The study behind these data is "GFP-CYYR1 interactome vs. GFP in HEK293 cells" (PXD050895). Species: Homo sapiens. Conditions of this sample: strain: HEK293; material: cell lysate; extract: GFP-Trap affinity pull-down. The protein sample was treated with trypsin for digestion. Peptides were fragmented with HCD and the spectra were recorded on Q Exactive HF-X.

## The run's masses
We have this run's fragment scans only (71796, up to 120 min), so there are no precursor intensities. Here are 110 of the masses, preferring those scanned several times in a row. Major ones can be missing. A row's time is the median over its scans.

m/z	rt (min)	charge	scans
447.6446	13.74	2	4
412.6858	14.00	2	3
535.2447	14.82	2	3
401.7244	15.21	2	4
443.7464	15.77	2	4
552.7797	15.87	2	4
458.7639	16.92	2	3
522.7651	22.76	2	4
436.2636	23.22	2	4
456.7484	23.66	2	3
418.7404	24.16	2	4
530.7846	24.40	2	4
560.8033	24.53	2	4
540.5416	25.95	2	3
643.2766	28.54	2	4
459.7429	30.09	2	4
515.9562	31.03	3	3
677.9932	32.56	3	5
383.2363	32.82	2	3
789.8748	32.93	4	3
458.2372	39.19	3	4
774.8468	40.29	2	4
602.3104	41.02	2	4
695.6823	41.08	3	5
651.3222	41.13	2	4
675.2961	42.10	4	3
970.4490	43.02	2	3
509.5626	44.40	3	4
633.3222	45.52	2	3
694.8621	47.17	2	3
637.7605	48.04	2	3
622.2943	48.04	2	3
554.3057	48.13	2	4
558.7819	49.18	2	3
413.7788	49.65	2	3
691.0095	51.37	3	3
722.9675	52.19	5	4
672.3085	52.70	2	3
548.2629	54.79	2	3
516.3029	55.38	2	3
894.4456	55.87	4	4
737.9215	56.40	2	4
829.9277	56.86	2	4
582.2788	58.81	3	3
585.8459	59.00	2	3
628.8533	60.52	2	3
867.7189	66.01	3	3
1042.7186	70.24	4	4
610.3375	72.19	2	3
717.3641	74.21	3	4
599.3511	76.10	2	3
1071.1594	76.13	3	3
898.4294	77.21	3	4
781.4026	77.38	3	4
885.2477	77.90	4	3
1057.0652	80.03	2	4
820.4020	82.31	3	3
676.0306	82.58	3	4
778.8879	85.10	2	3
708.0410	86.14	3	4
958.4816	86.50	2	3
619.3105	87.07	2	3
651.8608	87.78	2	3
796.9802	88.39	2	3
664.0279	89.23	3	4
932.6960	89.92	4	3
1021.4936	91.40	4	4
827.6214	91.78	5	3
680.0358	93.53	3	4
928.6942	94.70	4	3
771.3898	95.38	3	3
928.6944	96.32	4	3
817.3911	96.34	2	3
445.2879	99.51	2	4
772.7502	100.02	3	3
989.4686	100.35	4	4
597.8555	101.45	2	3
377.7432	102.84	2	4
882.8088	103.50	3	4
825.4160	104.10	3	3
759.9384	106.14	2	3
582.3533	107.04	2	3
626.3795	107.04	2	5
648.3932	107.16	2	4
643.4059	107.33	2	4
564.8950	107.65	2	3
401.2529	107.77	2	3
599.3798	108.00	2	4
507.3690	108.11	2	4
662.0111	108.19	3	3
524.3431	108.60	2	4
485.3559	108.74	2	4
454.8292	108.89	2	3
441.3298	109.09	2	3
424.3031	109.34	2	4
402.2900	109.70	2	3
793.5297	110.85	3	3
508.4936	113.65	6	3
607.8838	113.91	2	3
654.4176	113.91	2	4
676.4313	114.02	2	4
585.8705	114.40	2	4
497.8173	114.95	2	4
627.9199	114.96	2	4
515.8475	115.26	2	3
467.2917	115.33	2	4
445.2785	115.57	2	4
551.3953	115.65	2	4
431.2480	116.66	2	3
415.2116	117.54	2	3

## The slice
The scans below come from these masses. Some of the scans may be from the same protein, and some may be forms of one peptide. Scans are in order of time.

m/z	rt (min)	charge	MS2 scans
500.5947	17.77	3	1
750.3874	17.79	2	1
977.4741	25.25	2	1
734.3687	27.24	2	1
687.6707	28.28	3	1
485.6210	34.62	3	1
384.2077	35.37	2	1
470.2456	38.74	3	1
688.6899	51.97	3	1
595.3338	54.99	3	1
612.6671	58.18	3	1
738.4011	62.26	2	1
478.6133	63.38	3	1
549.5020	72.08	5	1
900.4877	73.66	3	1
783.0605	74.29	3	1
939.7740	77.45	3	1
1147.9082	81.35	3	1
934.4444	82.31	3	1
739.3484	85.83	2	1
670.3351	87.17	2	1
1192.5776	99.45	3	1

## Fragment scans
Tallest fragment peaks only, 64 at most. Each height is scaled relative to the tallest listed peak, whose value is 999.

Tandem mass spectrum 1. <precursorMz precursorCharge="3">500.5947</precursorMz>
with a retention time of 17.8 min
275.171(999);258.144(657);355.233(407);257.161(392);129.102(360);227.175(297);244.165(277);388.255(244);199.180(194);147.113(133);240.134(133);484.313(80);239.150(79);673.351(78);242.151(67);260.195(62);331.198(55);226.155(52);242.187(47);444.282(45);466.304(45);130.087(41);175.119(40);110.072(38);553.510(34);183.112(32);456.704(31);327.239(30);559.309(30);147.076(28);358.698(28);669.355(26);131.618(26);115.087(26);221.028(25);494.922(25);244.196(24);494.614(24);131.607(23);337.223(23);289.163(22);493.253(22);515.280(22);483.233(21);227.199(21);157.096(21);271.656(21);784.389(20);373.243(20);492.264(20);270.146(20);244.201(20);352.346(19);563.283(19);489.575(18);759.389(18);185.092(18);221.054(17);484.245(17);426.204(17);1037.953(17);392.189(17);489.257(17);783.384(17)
Annotated peaks: b2++ (129.102) | y1-NH3 (130.087) | y1 (147.113) | y3-H2O++ (157.096) | y2-H2O (226.155) | y2 (244.165) | b4++ (258.144) | y3 (331.198) | y4 (444.282) | y9-H2O++ (484.245) | y9++ (493.253) | precursor-NH3+++ (494.922) | b4 (515.280) | y5 (559.309) | y6 (673.351) | y7-NH3 (784.389)
Possible identities:
1. KKEEPSQNDISPK | 0.99
From: Nucleolar RNA helicase 2 (DDX21, Q9NR30)

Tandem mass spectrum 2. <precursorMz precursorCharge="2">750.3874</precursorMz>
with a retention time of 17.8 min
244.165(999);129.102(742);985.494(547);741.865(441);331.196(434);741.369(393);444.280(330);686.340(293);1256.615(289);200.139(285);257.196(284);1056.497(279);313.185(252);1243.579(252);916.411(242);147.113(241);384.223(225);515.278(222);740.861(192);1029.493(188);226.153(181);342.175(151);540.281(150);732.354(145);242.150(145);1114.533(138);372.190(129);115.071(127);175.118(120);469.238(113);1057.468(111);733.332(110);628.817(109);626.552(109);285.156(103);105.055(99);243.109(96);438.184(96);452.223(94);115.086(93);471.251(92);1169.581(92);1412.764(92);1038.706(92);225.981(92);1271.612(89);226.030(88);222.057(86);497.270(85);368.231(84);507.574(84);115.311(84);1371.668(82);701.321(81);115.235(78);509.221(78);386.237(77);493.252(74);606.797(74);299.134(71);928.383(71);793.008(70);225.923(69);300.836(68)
The same neutral mass as scan 1, in a different charge state and at about the same time. The peaks in common include scan 1's b4, y1, y2, y3, y4 and y9++.
Annotated peaks: y1-H2O (129.102) | y1 (147.113) | y2-H2O (226.153) | int(QN) (243.109) | y2 (244.165) | b2 (257.196) | y3-H2O (313.185) | y3 (331.196) | b3-H2O (368.231) | b3 (386.237) | y4 (444.280) | y9++ (493.252) | b4-H2O (497.270) | b4 (515.278) | b11++ (628.817) | y12++ (686.340) | precursor-H2O++ (741.369) | precursor-NH3++ (741.865) | y9 (985.494) | b9 (1056.497) | y10 (1114.533) | b10 (1169.581) | y11 (1243.579) | b11 (1256.615) | y12 (1371.668)
Possible identities:
1. KKEEPSQNDISPK | 0.99
From: Nucleolar RNA helicase 2 (DDX21, Q9NR30)

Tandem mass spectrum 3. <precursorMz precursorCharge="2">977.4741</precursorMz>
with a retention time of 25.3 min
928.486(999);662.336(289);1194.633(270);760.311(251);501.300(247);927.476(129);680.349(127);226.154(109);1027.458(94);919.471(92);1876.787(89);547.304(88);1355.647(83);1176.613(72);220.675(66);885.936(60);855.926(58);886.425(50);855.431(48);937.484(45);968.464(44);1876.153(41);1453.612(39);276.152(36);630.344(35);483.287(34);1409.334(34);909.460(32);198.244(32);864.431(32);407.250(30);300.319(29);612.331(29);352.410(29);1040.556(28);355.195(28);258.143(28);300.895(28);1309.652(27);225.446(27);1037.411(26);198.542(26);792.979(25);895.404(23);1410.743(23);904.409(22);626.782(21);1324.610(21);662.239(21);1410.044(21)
Annotated peaks: int(PK) (226.154) | y2-H2O (258.143) | y2 (276.152) | int(EPK) (355.195) | b3 (407.250) | y4-H2O (483.287) | y4 (501.300) | b5-H3PO4 (547.304) | y5-H2O (612.331) | y5 (630.344) | b6-H3PO4 (662.336) | b6 (760.311) | b16-H3PO4++ (855.431) | b16-H3PO4++ isotope (855.926) | b16-H2O++ (895.404) | b16++ (904.409) | y8-H2O (909.460) | y8 (927.476) | precursor-H3PO4++ (928.486) | precursor-H2O++ (968.464) | b9 (1027.458) | y9 (1040.556) | y11-H2O (1176.613) | y11 (1194.633) | y12 (1309.652) | b12 (1324.610) | b13-H3PO4 (1355.647) | b13 (1453.612)
Possible identities:
1. IHRAS(ph)DPGLPAEEPKEK | 0.98
From: Multifunctional protein CAD (CAD, P27708)

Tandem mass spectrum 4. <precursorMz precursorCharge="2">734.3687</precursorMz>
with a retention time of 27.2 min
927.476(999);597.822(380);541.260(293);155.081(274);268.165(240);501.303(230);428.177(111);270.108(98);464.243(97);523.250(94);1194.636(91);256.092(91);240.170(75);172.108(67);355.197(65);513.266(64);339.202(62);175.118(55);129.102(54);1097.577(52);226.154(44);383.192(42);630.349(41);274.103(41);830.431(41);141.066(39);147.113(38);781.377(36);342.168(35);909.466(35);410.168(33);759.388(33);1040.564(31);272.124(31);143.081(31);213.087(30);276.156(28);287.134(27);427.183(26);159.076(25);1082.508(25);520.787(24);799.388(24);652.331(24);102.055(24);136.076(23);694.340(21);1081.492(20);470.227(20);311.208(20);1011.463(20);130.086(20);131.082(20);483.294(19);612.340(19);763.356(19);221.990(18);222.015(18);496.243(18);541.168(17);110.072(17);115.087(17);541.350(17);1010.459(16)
Compared with scan 3, this peptide measures about 486.21 Da lighter. Recurring here: scan 3's y2, y4, y5, y8, y9 and y11. Moved by the same mass: scan 3's b6 to 274.103 (b3 here), b9 to 541.260 (b6 here).
Annotated peaks: imm E (102.055) | y1-H2O (129.102) | y1-NH3 (130.086) | a2 (131.082) | b2-H2O (141.066) | y1 (147.113) | int(PG) (155.081) | b2 (159.076) | int(DP) (213.087) | int(PK) (226.154) | b3-H2O (256.092) | int(PGL) (268.165) | int(DPG) (270.108) | b3 (274.103) | y2 (276.156) | int(GLPA) (339.202) | int(EPK) (355.197) | int(DPGL) (383.192) | b5-H2O (410.168) | int(PAEE) (427.183) | b5 (428.177) | y8++ (464.243) | y4-H2O (483.294) | y4 (501.303) | a6 (513.266) | y9++ (520.787) | b6-H2O (523.250) | b6 (541.260) | y11++ (597.822) | y5-H2O (612.340) | y5 (630.349) | int(PAEEPK) (652.331) | y6 (759.388) | y7 (830.431) | y8-H2O (909.466) | y8 (927.476) | y9 (1040.564) | y10 (1097.577) | y11 (1194.636)
Possible identities:
1. ASDPGLPAEEPKEK | 0.99
From: Multifunctional protein CAD (CAD, P27708)

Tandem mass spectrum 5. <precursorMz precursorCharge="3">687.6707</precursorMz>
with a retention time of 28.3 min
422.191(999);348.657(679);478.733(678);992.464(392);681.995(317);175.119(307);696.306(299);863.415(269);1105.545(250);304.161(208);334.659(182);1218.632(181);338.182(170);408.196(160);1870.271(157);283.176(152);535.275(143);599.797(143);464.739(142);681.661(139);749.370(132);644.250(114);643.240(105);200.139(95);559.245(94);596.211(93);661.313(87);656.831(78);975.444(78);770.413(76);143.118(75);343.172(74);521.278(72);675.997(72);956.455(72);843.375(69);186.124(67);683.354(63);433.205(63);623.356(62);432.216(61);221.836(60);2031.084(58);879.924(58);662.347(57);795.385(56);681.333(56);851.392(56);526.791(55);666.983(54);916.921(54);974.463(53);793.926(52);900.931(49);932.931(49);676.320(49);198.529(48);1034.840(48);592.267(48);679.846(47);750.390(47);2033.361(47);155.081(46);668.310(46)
Annotated peaks: y1 (175.119) | y2 (304.161) | b3 (343.172) | b6++ (348.657) | b7++ (422.191) | y7++ (432.216) | y3 (433.205) | b8++ (478.733) | b9++ (535.275) | b5 (559.245) | b10++ (599.797) | y5 (662.347) | a6 (668.310) | precursor-NH3+++ (681.995) | y11++ (683.354) | b6 (696.306) | b7 (843.375) | y7 (863.415) | b8 (956.455) | y8-NH3 (975.444) | y8 (992.464) | y9 (1105.545) | y10 (1218.632)
Possible identities:
1. RADESHFLIENSTKEER | 0.99
From: DNA topoisomerase 2-binding protein 1 (TOPBP1, Q92547)

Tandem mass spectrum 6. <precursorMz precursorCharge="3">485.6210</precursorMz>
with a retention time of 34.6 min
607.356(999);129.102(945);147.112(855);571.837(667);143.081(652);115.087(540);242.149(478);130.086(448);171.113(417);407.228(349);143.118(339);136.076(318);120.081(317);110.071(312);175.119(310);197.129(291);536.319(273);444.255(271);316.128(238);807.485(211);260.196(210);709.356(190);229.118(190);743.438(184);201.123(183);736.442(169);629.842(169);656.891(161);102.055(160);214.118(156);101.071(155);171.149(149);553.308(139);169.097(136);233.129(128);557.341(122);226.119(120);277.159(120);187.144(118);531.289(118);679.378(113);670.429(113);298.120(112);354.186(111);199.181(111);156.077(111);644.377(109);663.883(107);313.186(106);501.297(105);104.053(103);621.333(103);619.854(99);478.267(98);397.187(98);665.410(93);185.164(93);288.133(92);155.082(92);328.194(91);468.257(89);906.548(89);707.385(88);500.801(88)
Annotated peaks: imm Q (101.071) | imm E (102.055) | y1-H2O (129.102) | y1-NH3 (130.086) | y1 (147.112) | b5++ (328.194) | y12++ (663.883) | b7-H2O (807.485)
Possible identities:
1. KLRQELGICPAVK | 0.90
From: Multifunctional protein CAD (CAD, P27708)

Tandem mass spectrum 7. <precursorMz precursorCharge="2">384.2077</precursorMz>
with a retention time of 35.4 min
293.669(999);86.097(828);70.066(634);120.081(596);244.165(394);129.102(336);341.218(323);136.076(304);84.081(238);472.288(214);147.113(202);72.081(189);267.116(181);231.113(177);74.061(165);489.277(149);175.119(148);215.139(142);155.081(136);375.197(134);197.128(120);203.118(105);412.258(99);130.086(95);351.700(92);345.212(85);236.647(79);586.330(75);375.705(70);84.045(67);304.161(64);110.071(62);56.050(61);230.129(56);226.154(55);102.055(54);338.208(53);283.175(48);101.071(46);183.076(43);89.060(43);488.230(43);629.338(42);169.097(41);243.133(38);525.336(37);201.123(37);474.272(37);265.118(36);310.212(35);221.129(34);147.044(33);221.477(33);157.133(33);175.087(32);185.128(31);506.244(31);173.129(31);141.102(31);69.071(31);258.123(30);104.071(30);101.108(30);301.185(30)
Annotated peaks: nothing assigned
Possible identities: unknown

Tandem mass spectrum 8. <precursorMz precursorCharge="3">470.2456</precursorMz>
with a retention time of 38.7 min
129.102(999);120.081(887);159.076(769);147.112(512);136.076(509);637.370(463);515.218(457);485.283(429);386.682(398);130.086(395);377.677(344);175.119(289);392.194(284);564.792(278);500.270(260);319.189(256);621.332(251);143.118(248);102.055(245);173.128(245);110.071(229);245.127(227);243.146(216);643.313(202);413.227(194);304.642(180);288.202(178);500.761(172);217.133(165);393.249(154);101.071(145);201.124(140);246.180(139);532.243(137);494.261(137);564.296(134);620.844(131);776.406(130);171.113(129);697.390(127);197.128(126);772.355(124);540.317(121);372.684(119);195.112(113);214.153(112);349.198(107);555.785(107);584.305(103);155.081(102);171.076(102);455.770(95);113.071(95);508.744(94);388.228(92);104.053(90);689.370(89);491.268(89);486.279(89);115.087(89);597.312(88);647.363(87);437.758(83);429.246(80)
Annotated peaks: a1 (102.055) | imm F (120.081) | y1-H2O (129.102) | y1-NH3 (130.086) | y1 (147.112) | y3++ (197.128) | y2 (246.180) | y5++ (319.189) | b6-H2O++ (377.677) | b6++ (386.682) | int(PFF) (392.194) | y3 (393.249) | int(PFFV) (491.268) | b8++ (508.744) | b4 (515.218) | y4 (540.317) | y5 (637.370) | b5 (643.313) | b6 (772.355)
Possible identities:
1. (ac)-SRNDKEPFFVK | 0.99
From: DNA topoisomerase 2-binding protein 1 (TOPBP1, Q92547)

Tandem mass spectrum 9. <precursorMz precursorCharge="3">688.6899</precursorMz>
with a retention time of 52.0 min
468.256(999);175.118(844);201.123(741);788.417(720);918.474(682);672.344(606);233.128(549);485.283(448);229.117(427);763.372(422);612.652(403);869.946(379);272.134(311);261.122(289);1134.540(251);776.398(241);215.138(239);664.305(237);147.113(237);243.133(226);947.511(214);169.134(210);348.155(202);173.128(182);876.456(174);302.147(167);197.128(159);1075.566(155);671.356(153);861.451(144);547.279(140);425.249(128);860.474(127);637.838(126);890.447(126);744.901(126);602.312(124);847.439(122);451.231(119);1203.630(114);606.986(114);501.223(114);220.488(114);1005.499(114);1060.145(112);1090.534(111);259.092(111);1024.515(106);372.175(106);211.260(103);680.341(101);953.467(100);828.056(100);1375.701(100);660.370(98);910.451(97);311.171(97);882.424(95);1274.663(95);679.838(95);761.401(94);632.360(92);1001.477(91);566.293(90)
Annotated peaks: y1 (147.113) | a2 (201.123) | b2 (229.117) | int(PYS) (348.155) | y4 (547.279) | y10++ (602.312) | y16+++ (612.652) | y11++ (637.838) | y5 (660.370) | y12-NH3++ (679.838) | y12-NH3++ isotope (680.341) | y13++ (744.901) | y14++ (788.417) | y7 (860.474) | y15++ (869.946) | y16++ (918.474) | y8 (947.511) | y9 (1075.566) | y10 (1203.630) | y11 (1274.663) | y12 (1375.701)
Possible identities:
1. VEPYSLTAQQSSLIREDK | 0.99
From: E3 ubiquitin-protein ligase UHRF1 (UHRF1, Q96T88)

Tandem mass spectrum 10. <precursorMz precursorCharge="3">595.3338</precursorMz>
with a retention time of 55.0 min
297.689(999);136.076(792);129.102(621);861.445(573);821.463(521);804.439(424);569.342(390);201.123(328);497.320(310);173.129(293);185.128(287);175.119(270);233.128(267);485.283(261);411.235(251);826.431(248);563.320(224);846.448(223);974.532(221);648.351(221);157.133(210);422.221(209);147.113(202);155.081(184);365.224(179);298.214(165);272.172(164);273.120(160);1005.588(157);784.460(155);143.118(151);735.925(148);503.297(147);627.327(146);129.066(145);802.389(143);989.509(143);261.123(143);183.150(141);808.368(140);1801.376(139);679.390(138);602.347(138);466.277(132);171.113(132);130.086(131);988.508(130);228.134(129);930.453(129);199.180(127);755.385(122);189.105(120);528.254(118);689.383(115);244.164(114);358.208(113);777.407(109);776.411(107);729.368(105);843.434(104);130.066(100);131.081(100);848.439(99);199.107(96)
Annotated peaks: y1-H2O (129.102) | y1-NH3 (130.086) | y1 (147.113) | a2 (189.105) | y5++ (297.689) | y4 (497.320) | y10++ (503.297) | y12++ (602.347) | y15++ (735.925) | y16++ (784.460) | y10 (1005.588)
Possible identities:
1. LCPPGIPTPGSGLPPPRK | 0.90
From: Multifunctional protein CAD (CAD, P27708)

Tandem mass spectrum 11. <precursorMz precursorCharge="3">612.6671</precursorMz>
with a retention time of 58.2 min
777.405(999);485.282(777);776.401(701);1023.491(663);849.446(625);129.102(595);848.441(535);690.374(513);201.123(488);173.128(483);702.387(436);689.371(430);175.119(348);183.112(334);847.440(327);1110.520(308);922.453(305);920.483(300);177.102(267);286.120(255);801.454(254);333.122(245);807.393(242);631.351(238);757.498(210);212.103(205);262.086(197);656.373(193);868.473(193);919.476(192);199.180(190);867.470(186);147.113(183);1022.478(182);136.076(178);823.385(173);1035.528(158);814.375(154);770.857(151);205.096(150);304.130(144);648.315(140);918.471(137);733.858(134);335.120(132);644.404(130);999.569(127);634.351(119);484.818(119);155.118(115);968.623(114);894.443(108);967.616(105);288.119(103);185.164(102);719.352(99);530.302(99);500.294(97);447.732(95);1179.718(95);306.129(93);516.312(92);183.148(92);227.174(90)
Annotated peaks: y1 (175.119) | a2 (177.102) | b2 (205.096) | y5 (530.302) | y6 (631.351) | y7 (702.387) | y8 (801.454) | b8 (823.385) | b9 (922.453) | b10 (1035.528)
Possible identities:
1. GFRNGSFGVLVATNVAAR | 0.90
From: Nucleolar RNA helicase 2 (DDX21, Q9NR30)
Likely interfering peptide: KGQTQIPNPLLKDILR, charge 3, m/z 612.03; its peaks: y4 (516.312) | y5 (644.404) | b6 (656.373) | b8 (867.470)

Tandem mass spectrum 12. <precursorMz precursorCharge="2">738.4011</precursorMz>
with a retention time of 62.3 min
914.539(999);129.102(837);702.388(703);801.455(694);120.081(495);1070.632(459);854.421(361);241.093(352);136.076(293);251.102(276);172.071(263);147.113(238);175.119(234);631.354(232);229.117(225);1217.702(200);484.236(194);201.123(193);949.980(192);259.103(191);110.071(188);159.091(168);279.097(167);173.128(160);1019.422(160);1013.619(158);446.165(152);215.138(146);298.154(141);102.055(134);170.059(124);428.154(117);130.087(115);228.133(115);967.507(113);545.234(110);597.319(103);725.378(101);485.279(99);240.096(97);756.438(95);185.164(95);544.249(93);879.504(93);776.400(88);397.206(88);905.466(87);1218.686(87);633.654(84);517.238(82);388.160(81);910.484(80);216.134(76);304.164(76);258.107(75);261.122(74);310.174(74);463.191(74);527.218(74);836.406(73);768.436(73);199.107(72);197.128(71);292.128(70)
Compared with scan 11, the neutral mass is about 360.19 Da lighter. The peaks in common include scan 11's y1, y6, y7 and y8. Moved by the same mass: scan 11's b8 to 463.191 (b5 here).
Annotated peaks: imm F (120.081) | b2 (172.071) | y1 (175.119) | b3-H2O (241.093) | b3 (259.103) | int(GSF) (292.128) | int(FGV) (304.164) | b4-H2O (388.160) | b5-NH3 (446.165) | b5 (463.191) | b6-H2O (544.249) | b6-NH3 (545.234) | y6 (631.354) | y7 (702.388) | y8 (801.455) | y9 (914.539) | y10 (1013.619) | y11 (1070.632) | y12 (1217.702)
Possible identities:
1. NGSFGVLVATNVAAR | 0.99
From: Nucleolar RNA helicase 2 (DDX21, Q9NR30)
Likely interfering peptide: SKELTTEIDNNIEQISSYK, charge 3, m/z 738.04; its peaks: y1 (147.113) | b2 (216.134) | y2 (310.174) | y3 (397.206) | y4 (484.236) | y5 (597.319) | y6 (725.378) | y7 (854.421) | y8 (967.507)

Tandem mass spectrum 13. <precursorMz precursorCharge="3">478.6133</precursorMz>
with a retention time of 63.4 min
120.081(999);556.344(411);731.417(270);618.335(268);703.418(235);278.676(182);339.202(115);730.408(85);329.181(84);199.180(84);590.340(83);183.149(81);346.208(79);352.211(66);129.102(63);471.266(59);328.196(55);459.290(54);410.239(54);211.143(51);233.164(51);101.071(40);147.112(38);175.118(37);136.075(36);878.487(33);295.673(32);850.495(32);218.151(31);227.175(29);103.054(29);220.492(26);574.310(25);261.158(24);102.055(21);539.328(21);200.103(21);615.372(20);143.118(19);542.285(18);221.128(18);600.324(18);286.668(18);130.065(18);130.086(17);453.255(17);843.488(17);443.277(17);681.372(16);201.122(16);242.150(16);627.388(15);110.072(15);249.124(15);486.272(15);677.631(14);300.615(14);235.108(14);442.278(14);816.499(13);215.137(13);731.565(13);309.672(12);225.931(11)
Annotated peaks: imm Q (101.071) | imm F (120.081) | y1-H2O (129.102) | y1-NH3 (130.086) | y1 (147.112) | int(PI-CO) (183.149) | int(QA) (200.103) | y2-NH3 (201.122) | int(PI) (211.143) | y2 (218.151) | int(TF-CO) (221.128) | int(FL-CO) (233.164) | int(IQ) (242.150) | int(TF) (249.124) | int(FL) (261.158) | y5++ (278.676) | b6++ (309.672) | y3-H2O (328.196) | y3-NH3 (329.181) | int(PIQ) (339.202) | y3 (346.208) | y6++ (352.211) | int(PIQA) (410.239) | b5-H2O (453.255) | y4 (459.290) | b5 (471.266) | int(FPIQ) (486.272) | y5 (556.344) | a6 (590.340) | b6-H2O (600.324) | b6 (618.335) | y6 (703.418) | b7 (731.417) | y7 (816.499) | a8 (850.495) | b8 (878.487)
Possible identities:
1. GRGVTFLFPIQAK | 0.99
From: Nucleolar RNA helicase 2 (DDX21, Q9NR30)

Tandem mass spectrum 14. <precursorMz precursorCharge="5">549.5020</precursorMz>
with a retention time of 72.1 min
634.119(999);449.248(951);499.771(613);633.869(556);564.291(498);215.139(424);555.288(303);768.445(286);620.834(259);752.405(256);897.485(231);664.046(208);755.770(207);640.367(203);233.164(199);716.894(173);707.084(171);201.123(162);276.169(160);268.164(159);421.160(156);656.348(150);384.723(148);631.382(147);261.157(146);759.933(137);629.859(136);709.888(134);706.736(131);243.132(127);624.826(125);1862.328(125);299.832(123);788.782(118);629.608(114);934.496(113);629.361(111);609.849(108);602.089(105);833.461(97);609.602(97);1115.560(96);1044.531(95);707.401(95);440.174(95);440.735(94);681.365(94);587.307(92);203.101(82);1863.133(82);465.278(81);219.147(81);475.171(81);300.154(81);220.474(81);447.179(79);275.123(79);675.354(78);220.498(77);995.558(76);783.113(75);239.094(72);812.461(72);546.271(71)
Annotated peaks: a2 (233.164) | b2 (261.157) | y8+++ (299.832) | int(DAL) (300.154) | y8-NH3++ (440.735) | y8++ (449.248) | y9++ (499.771) | y10-H2O++ (555.288) | y10++ (564.291) | y5 (587.307) | y11++ (620.834) | b11++ (624.826) | y12++ (656.348) | y19+++ (675.354) | b12++ (681.365) | b13++ (716.894) | b14++ (752.405) | y8 (897.485) | b8 (934.496)
Possible identities:
1. LFKPSFDVKDALAALETPGRPSQQK | 0.90
From: DNA topoisomerase 2-binding protein 1 (TOPBP1, Q92547)

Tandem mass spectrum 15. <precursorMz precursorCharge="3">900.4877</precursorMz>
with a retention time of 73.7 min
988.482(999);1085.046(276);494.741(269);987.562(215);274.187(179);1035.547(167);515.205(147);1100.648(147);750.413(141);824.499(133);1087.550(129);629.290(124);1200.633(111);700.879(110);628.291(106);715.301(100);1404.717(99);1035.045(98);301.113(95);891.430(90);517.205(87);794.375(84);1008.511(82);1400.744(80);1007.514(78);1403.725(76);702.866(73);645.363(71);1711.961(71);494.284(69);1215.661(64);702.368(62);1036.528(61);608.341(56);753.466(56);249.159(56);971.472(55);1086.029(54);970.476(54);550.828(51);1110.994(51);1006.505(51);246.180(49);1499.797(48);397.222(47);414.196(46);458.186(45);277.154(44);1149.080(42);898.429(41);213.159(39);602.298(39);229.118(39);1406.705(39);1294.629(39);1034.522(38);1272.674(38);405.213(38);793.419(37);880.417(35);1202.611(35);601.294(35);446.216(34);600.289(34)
Annotated peaks: int(VL) (213.159) | int(EV) (229.118) | int(YI-CO) (249.159) | y2 (274.187) | int(YI) (277.154) | int(DGQ) (301.113) | int(IDGQ) (414.196) | y8++ (446.216) | b9++ (494.284) | y9++ (494.741) | b10++ (550.828) | b11++ (608.341) | b13++ (700.879) | b14++ (750.413) | b7 (753.466) | y7 (794.375) | b8 (824.499) | y8 (891.430) | y9-H2O (970.476) | y9-NH3 (971.472) | b9 (987.562) | y9 (988.482) | y10 (1087.550) | b10 (1100.648) | y11 (1200.633) | b11 (1215.661) | b12 (1272.674) | b13 (1400.744) | b14 (1499.797) | b16 (1711.961)
Possible identities:
1. VVLRGEVAYIDGQVLVPPGYGQDVR | 0.99
From: Multifunctional protein CAD (CAD, P27708)

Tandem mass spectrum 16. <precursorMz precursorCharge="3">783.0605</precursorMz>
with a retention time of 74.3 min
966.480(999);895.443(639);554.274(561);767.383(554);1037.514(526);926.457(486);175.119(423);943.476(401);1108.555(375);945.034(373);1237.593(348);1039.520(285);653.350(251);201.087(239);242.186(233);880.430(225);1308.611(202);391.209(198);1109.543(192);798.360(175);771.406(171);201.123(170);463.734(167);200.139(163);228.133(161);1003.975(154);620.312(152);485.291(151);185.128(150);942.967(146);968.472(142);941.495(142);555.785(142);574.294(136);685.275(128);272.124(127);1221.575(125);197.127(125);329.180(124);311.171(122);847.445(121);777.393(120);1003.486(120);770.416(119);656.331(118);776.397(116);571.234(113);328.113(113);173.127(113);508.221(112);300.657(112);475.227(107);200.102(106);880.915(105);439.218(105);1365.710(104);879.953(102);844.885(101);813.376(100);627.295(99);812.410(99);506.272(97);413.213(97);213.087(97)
Annotated peaks: y1 (175.119) | int(IA) (185.128) | int(AQ) (200.102) | int(NI-CO) (200.139) | int(AE) (201.087) | int(PD) (213.087) | int(NI) (228.133) | b2 (242.186) | int(AEA) (272.124) | int(PDD) (328.113) | y3 (391.209) | int(AQNV) (413.213) | b9++ (463.734) | y8-NH3++ (475.227) | y4 (554.274) | b11++ (555.785) | int(PDDSGV) (571.234) | b12++ (620.312) | y5 (653.350) | b6 (656.331) | y6 (767.383) | precursor-NH3+++ (777.393) | b8 (812.410) | y7 (895.443) | b9 (926.457) | y8 (966.480) | y9 (1037.514) | y10 (1108.555) | y11 (1237.593)
Possible identities:
1. LKPDDSGVNIAEAAAQNVYCLR | 0.99
From: DNA topoisomerase 2-binding protein 1 (TOPBP1, Q92547)

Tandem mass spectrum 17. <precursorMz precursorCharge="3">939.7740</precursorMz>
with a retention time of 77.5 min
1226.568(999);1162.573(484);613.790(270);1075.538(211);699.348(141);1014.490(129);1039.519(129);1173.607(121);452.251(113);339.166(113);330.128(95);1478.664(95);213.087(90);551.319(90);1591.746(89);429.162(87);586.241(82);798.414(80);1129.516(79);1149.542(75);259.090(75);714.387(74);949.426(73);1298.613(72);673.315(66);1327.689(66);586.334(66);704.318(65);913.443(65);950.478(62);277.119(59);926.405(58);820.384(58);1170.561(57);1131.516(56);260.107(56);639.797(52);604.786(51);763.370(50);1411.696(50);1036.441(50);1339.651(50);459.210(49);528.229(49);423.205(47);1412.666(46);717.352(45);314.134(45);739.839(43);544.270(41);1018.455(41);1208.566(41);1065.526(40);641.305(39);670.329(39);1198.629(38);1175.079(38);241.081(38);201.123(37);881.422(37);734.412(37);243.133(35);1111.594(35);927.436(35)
Annotated peaks: int(SI) (201.123) | int(PD) (213.087) | int(EE-H2O) (241.081) | int(IE) (243.133) | int(EE) (259.090) | int(EF) (277.119) | int(PDT) (314.134) | int(EEA) (330.128) | y3 (423.205) | int(PDTD) (429.162) | int(ESIE) (459.210) | int(PDTDV) (528.229) | b5 (544.270) | y10-H2O++ (604.786) | y10++ (613.790) | b11++ (639.797) | y11++ (670.329) | b6 (673.315) | y5 (699.348) | b12++ (704.318) | b13++ (739.839) | y6 (798.414) | b7 (820.384) | y7 (913.443) | b8 (949.426) | y8 (1014.490) | b9-H2O (1018.455) | y9-CH4SO (1065.526) | y9 (1129.516) | b10-H2O (1131.516) | b10 (1149.542) | y10-CH4SO (1162.573) | y10-H2O (1208.566) | y10 (1226.568) | y11 (1339.651) | b13 (1478.664) | b14 (1591.746)
Possible identities:
1. GTKQEEFESIEEALPDTDVLYM(ox)TR | 0.99
From: Multifunctional protein CAD (CAD, P27708)

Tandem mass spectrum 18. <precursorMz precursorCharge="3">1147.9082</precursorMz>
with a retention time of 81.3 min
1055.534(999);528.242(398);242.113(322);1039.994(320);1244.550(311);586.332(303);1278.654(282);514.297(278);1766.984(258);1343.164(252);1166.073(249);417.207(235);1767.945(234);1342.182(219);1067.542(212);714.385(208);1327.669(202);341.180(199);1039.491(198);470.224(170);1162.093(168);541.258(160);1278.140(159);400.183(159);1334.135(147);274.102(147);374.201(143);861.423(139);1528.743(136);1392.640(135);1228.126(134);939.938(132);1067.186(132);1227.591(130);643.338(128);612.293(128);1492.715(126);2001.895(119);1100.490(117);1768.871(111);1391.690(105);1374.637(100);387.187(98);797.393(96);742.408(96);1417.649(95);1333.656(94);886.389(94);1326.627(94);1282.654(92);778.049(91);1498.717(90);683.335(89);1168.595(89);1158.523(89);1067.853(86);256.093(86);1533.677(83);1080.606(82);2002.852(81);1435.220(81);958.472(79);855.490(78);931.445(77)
Annotated peaks: b3-H2O (256.093) | b3 (274.102) | b4 (387.187) | y5-NH3 (514.297) | y9 (855.490) | y11 (1080.606) | y22++ (1162.093) | y24++ (1278.140) | b25-H2O++ (1333.656) | b25-NH3++ (1334.135) | y25++ (1342.182) | y26++ (1391.690) | y27++ (1435.220) | y28++ (1492.715) | y17-NH3 (1766.984)
Possible identities:
1. GESLADSVQTMSCYADVVVLRHPQPGAVELAAK | 0.90
From: Multifunctional protein CAD (CAD, P27708)

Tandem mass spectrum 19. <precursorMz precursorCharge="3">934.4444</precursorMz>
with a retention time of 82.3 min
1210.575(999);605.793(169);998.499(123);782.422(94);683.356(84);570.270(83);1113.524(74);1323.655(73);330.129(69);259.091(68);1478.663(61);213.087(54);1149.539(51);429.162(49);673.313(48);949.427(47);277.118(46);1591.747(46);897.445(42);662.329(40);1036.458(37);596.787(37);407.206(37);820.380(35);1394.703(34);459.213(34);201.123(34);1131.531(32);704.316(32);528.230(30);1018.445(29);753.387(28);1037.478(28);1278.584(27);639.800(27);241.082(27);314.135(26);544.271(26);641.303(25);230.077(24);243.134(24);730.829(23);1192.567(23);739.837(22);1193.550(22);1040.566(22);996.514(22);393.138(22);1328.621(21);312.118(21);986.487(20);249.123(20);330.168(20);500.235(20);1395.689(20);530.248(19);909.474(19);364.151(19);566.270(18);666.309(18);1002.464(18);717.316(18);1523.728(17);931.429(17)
Against scan 17, the neutral mass is about 15.99 Da lighter. Recurring here: scan 17's b7, b8, b10, b11++, b12++, b13, b13++ and b14. Shifted by that mass: that scan's y3 to 407.206, y5 to 683.356, y6 to 782.422, y7 to 897.445, y8 to 998.499.
Annotated peaks: int(SI) (201.123) | int(PD) (213.087) | int(EE-H2O) (241.082) | int(IE) (243.134) | int(EF-CO) (249.123) | int(EE) (259.091) | int(EF) (277.118) | int(EEA-H2O) (312.118) | int(PDT) (314.135) | int(EEA) (330.129) | int(ESI) (330.168) | int(FES) (364.151) | y3 (407.206) | int(PDTD) (429.162) | int(PDTDV) (528.230) | b5 (544.271) | b10-H2O++ (566.270) | y4 (570.270) | y10-H2O++ (596.787) | y10++ (605.793) | b11++ (639.800) | y11++ (662.329) | b6 (673.313) | y5 (683.356) | b12++ (704.316) | b13-H2O++ (730.829) | b13++ (739.837) | y6 (782.422) | b7 (820.380) | y7 (897.445) | b8 (949.427) | y8 (998.499) | b9-H2O (1018.445) | b9 (1036.458) | y9 (1113.524) | b10-H2O (1131.531) | b10 (1149.539) | y10-H2O (1192.567) | y10-NH3 (1193.550) | y10 (1210.575) | b11 (1278.584) | y11 (1323.655) | y12 (1394.703) | b13 (1478.663) | y13 (1523.728) | b14 (1591.747)
Possible identities:
1. GTKQEEFESIEEALPDTDVLYMTR | 0.99
From: Multifunctional protein CAD (CAD, P27708)

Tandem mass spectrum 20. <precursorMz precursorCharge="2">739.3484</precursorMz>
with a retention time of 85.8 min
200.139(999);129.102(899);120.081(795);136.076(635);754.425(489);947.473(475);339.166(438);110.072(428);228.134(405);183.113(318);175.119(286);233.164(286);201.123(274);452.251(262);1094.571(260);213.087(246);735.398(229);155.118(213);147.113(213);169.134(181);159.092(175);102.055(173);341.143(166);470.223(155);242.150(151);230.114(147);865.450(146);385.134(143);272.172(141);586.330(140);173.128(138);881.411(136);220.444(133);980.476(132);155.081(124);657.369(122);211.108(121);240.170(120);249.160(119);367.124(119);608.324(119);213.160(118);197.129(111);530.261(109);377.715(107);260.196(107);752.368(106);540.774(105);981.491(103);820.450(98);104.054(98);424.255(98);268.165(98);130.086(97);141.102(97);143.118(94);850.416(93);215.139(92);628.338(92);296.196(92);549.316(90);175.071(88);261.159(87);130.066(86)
Annotated peaks: imm E (102.055) | imm F (120.081) | y1-H2O (129.102) | y1-NH3 (130.086) | y1 (147.113) | imm W (159.092) | a2 (213.087) | b4-H2O (367.124) | b4 (385.134) | y7 (752.368) | y8 (881.411) | y9 (980.476)
Possible identities:
1. (pyro)-QESGIVEGAFSGWK | 0.90
From: DNA topoisomerase 2-binding protein 1 (TOPBP1, Q92547)

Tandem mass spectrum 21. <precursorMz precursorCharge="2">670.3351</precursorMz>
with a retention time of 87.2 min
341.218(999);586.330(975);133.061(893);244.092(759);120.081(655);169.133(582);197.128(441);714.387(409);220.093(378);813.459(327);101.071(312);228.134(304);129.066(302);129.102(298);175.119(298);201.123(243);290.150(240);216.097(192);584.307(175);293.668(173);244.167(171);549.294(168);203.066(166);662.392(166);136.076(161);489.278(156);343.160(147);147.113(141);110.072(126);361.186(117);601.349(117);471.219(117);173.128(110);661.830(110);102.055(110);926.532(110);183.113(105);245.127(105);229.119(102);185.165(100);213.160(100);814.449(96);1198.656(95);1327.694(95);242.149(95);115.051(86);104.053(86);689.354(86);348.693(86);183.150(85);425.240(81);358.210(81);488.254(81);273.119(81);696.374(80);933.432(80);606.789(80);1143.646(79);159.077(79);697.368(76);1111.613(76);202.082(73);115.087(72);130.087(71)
Annotated peaks: y1-H2O (115.051) | a2 (115.087) | imm F (120.081) | y1 (133.061) | y2-H2O (202.082) | y2-NH3 (203.066) | y2 (220.093) | int(LGG) (228.134) | int(ALG) (242.149) | y3-H2O (273.119) | b3 (290.150) | int(LGGL) (341.218) | b4 (361.186) | precursor-NH3++ (661.830)
Possible identities:
1. AAFALGGLGSGFASN | 0.80
From: Multifunctional protein CAD (CAD, P27708), if the peptide is right

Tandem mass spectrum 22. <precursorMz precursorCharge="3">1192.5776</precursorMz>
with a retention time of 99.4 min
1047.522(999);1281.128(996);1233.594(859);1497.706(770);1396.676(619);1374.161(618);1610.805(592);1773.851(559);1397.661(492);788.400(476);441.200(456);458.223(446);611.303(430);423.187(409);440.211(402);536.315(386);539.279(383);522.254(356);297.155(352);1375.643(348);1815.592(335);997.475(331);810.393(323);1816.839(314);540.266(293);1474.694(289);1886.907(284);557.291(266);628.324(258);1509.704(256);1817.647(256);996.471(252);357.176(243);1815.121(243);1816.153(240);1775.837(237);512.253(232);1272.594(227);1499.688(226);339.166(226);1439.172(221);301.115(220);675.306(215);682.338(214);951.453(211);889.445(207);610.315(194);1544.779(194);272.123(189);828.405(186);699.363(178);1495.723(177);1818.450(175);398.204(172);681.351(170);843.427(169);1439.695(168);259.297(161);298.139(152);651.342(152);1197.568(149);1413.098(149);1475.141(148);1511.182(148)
Annotated peaks: int(AAE) (272.123) | int(PAQ) (297.155) | b3-H2O (339.166) | b3 (357.176) | int(PAQT) (398.204) | b4-H2O (440.211) | b4-NH3 (441.200) | b4 (458.223) | y4 (536.315) | b5-H2O (539.279) | b5-NH3 (540.266) | b5 (557.291) | b6-H2O (610.315) | b6-NH3 (611.303) | b6 (628.324) | y5 (651.342) | int(PAQTNY) (675.306) | b7-H2O (681.351) | b7-NH3 (682.338) | b7 (699.363) | y6 (788.400) | b8-H2O (810.393) | b8 (828.405) | y7 (889.445) | b9-H2O (996.471) | b9-H2O isotope (997.475) | y9 (1047.522) | y10 (1233.594) | y21-NH3++ (1272.594) | y21++ (1281.128) | y22++ (1374.161) | y11 (1396.676) | y12 (1497.706) | y25++ (1509.704) | b26-H2O++ (1511.182) | y13 (1610.805) | y14 (1773.851)
Possible identities:
1. QIDTVAAEWPAQTNYLYLTYWGTTHDLTFR at M+1 | 0.70
2. QIDTVAAEWPAQ(deam)TNYLYLTYWGTTHDLTFR | 0.10
3. QIDTVAAEWPAQTN(deam)YLYLTYWGTTHDLTFR | 0.05
From: Multifunctional protein CAD (CAD, P27708)

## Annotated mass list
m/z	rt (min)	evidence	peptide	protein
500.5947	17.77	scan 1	KKEEPSQNDISPK	DDX21
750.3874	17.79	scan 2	KKEEPSQNDISPK	DDX21
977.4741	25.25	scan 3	IHRAS(ph)DPGLPAEEPKEK	CAD
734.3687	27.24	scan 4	ASDPGLPAEEPKEK	CAD
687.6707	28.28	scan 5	RADESHFLIENSTKEER	TOPBP1
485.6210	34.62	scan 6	KLRQELGICPAVK	CAD
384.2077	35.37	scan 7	not assigned	-
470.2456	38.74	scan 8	(ac)-SRNDKEPFFVK	TOPBP1
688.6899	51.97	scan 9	VEPYSLTAQQSSLIREDK	UHRF1
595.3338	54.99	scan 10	LCPPGIPTPGSGLPPPRK	CAD
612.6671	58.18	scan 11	GFRNGSFGVLVATNVAAR	DDX21
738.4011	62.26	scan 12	NGSFGVLVATNVAAR	DDX21
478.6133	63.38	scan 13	GRGVTFLFPIQAK	DDX21
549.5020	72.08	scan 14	LFKPSFDVKDALAALETPGRPSQQK	TOPBP1
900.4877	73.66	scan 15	VVLRGEVAYIDGQVLVPPGYGQDVR	CAD
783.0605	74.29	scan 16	LKPDDSGVNIAEAAAQNVYCLR	TOPBP1
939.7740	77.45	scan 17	GTKQEEFESIEEALPDTDVLYM(ox)TR	CAD
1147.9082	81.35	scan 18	GESLADSVQTMSCYADVVVLRHPQPGAVELAAK	CAD
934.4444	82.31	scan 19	GTKQEEFESIEEALPDTDVLYMTR	CAD
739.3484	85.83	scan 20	(pyro)-QESGIVEGAFSGWK	TOPBP1
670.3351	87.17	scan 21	AAFALGGLGSGFASN (uncertain)	CAD, if the peptide is right
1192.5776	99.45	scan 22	QIDTVAAEWPAQTNYLYLTYWGTTHDLTFR at M+1 (modification uncertain)	CAD

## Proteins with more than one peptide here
- Scans 1, 2, 11, 12 and 13: 4 peptides of Nucleolar RNA helicase 2 (DDX21, Q9NR30). These scans cover residues 79-91, 203-215 and 482-499 of its 783 residues.
- Scans 3, 4, 6, 10, 15, 17, 18, 19 and 22: 8 peptides of Multifunctional protein CAD (CAD, P27708). These scans cover residues 378-395, 889-931, 1786-1810, 1855-1871, 2004-2036 and 2123-2146 of its 2225 residues. Scan 21 may belong here too.
- Scans 5, 8, 14, 16 and 20: 5 peptides of DNA topoisomerase 2-binding protein 1 (TOPBP1, Q92547). These scans cover residues 2-12, 730-746, 832-856, 1385-1398 and 1444-1465 of its 1522 residues.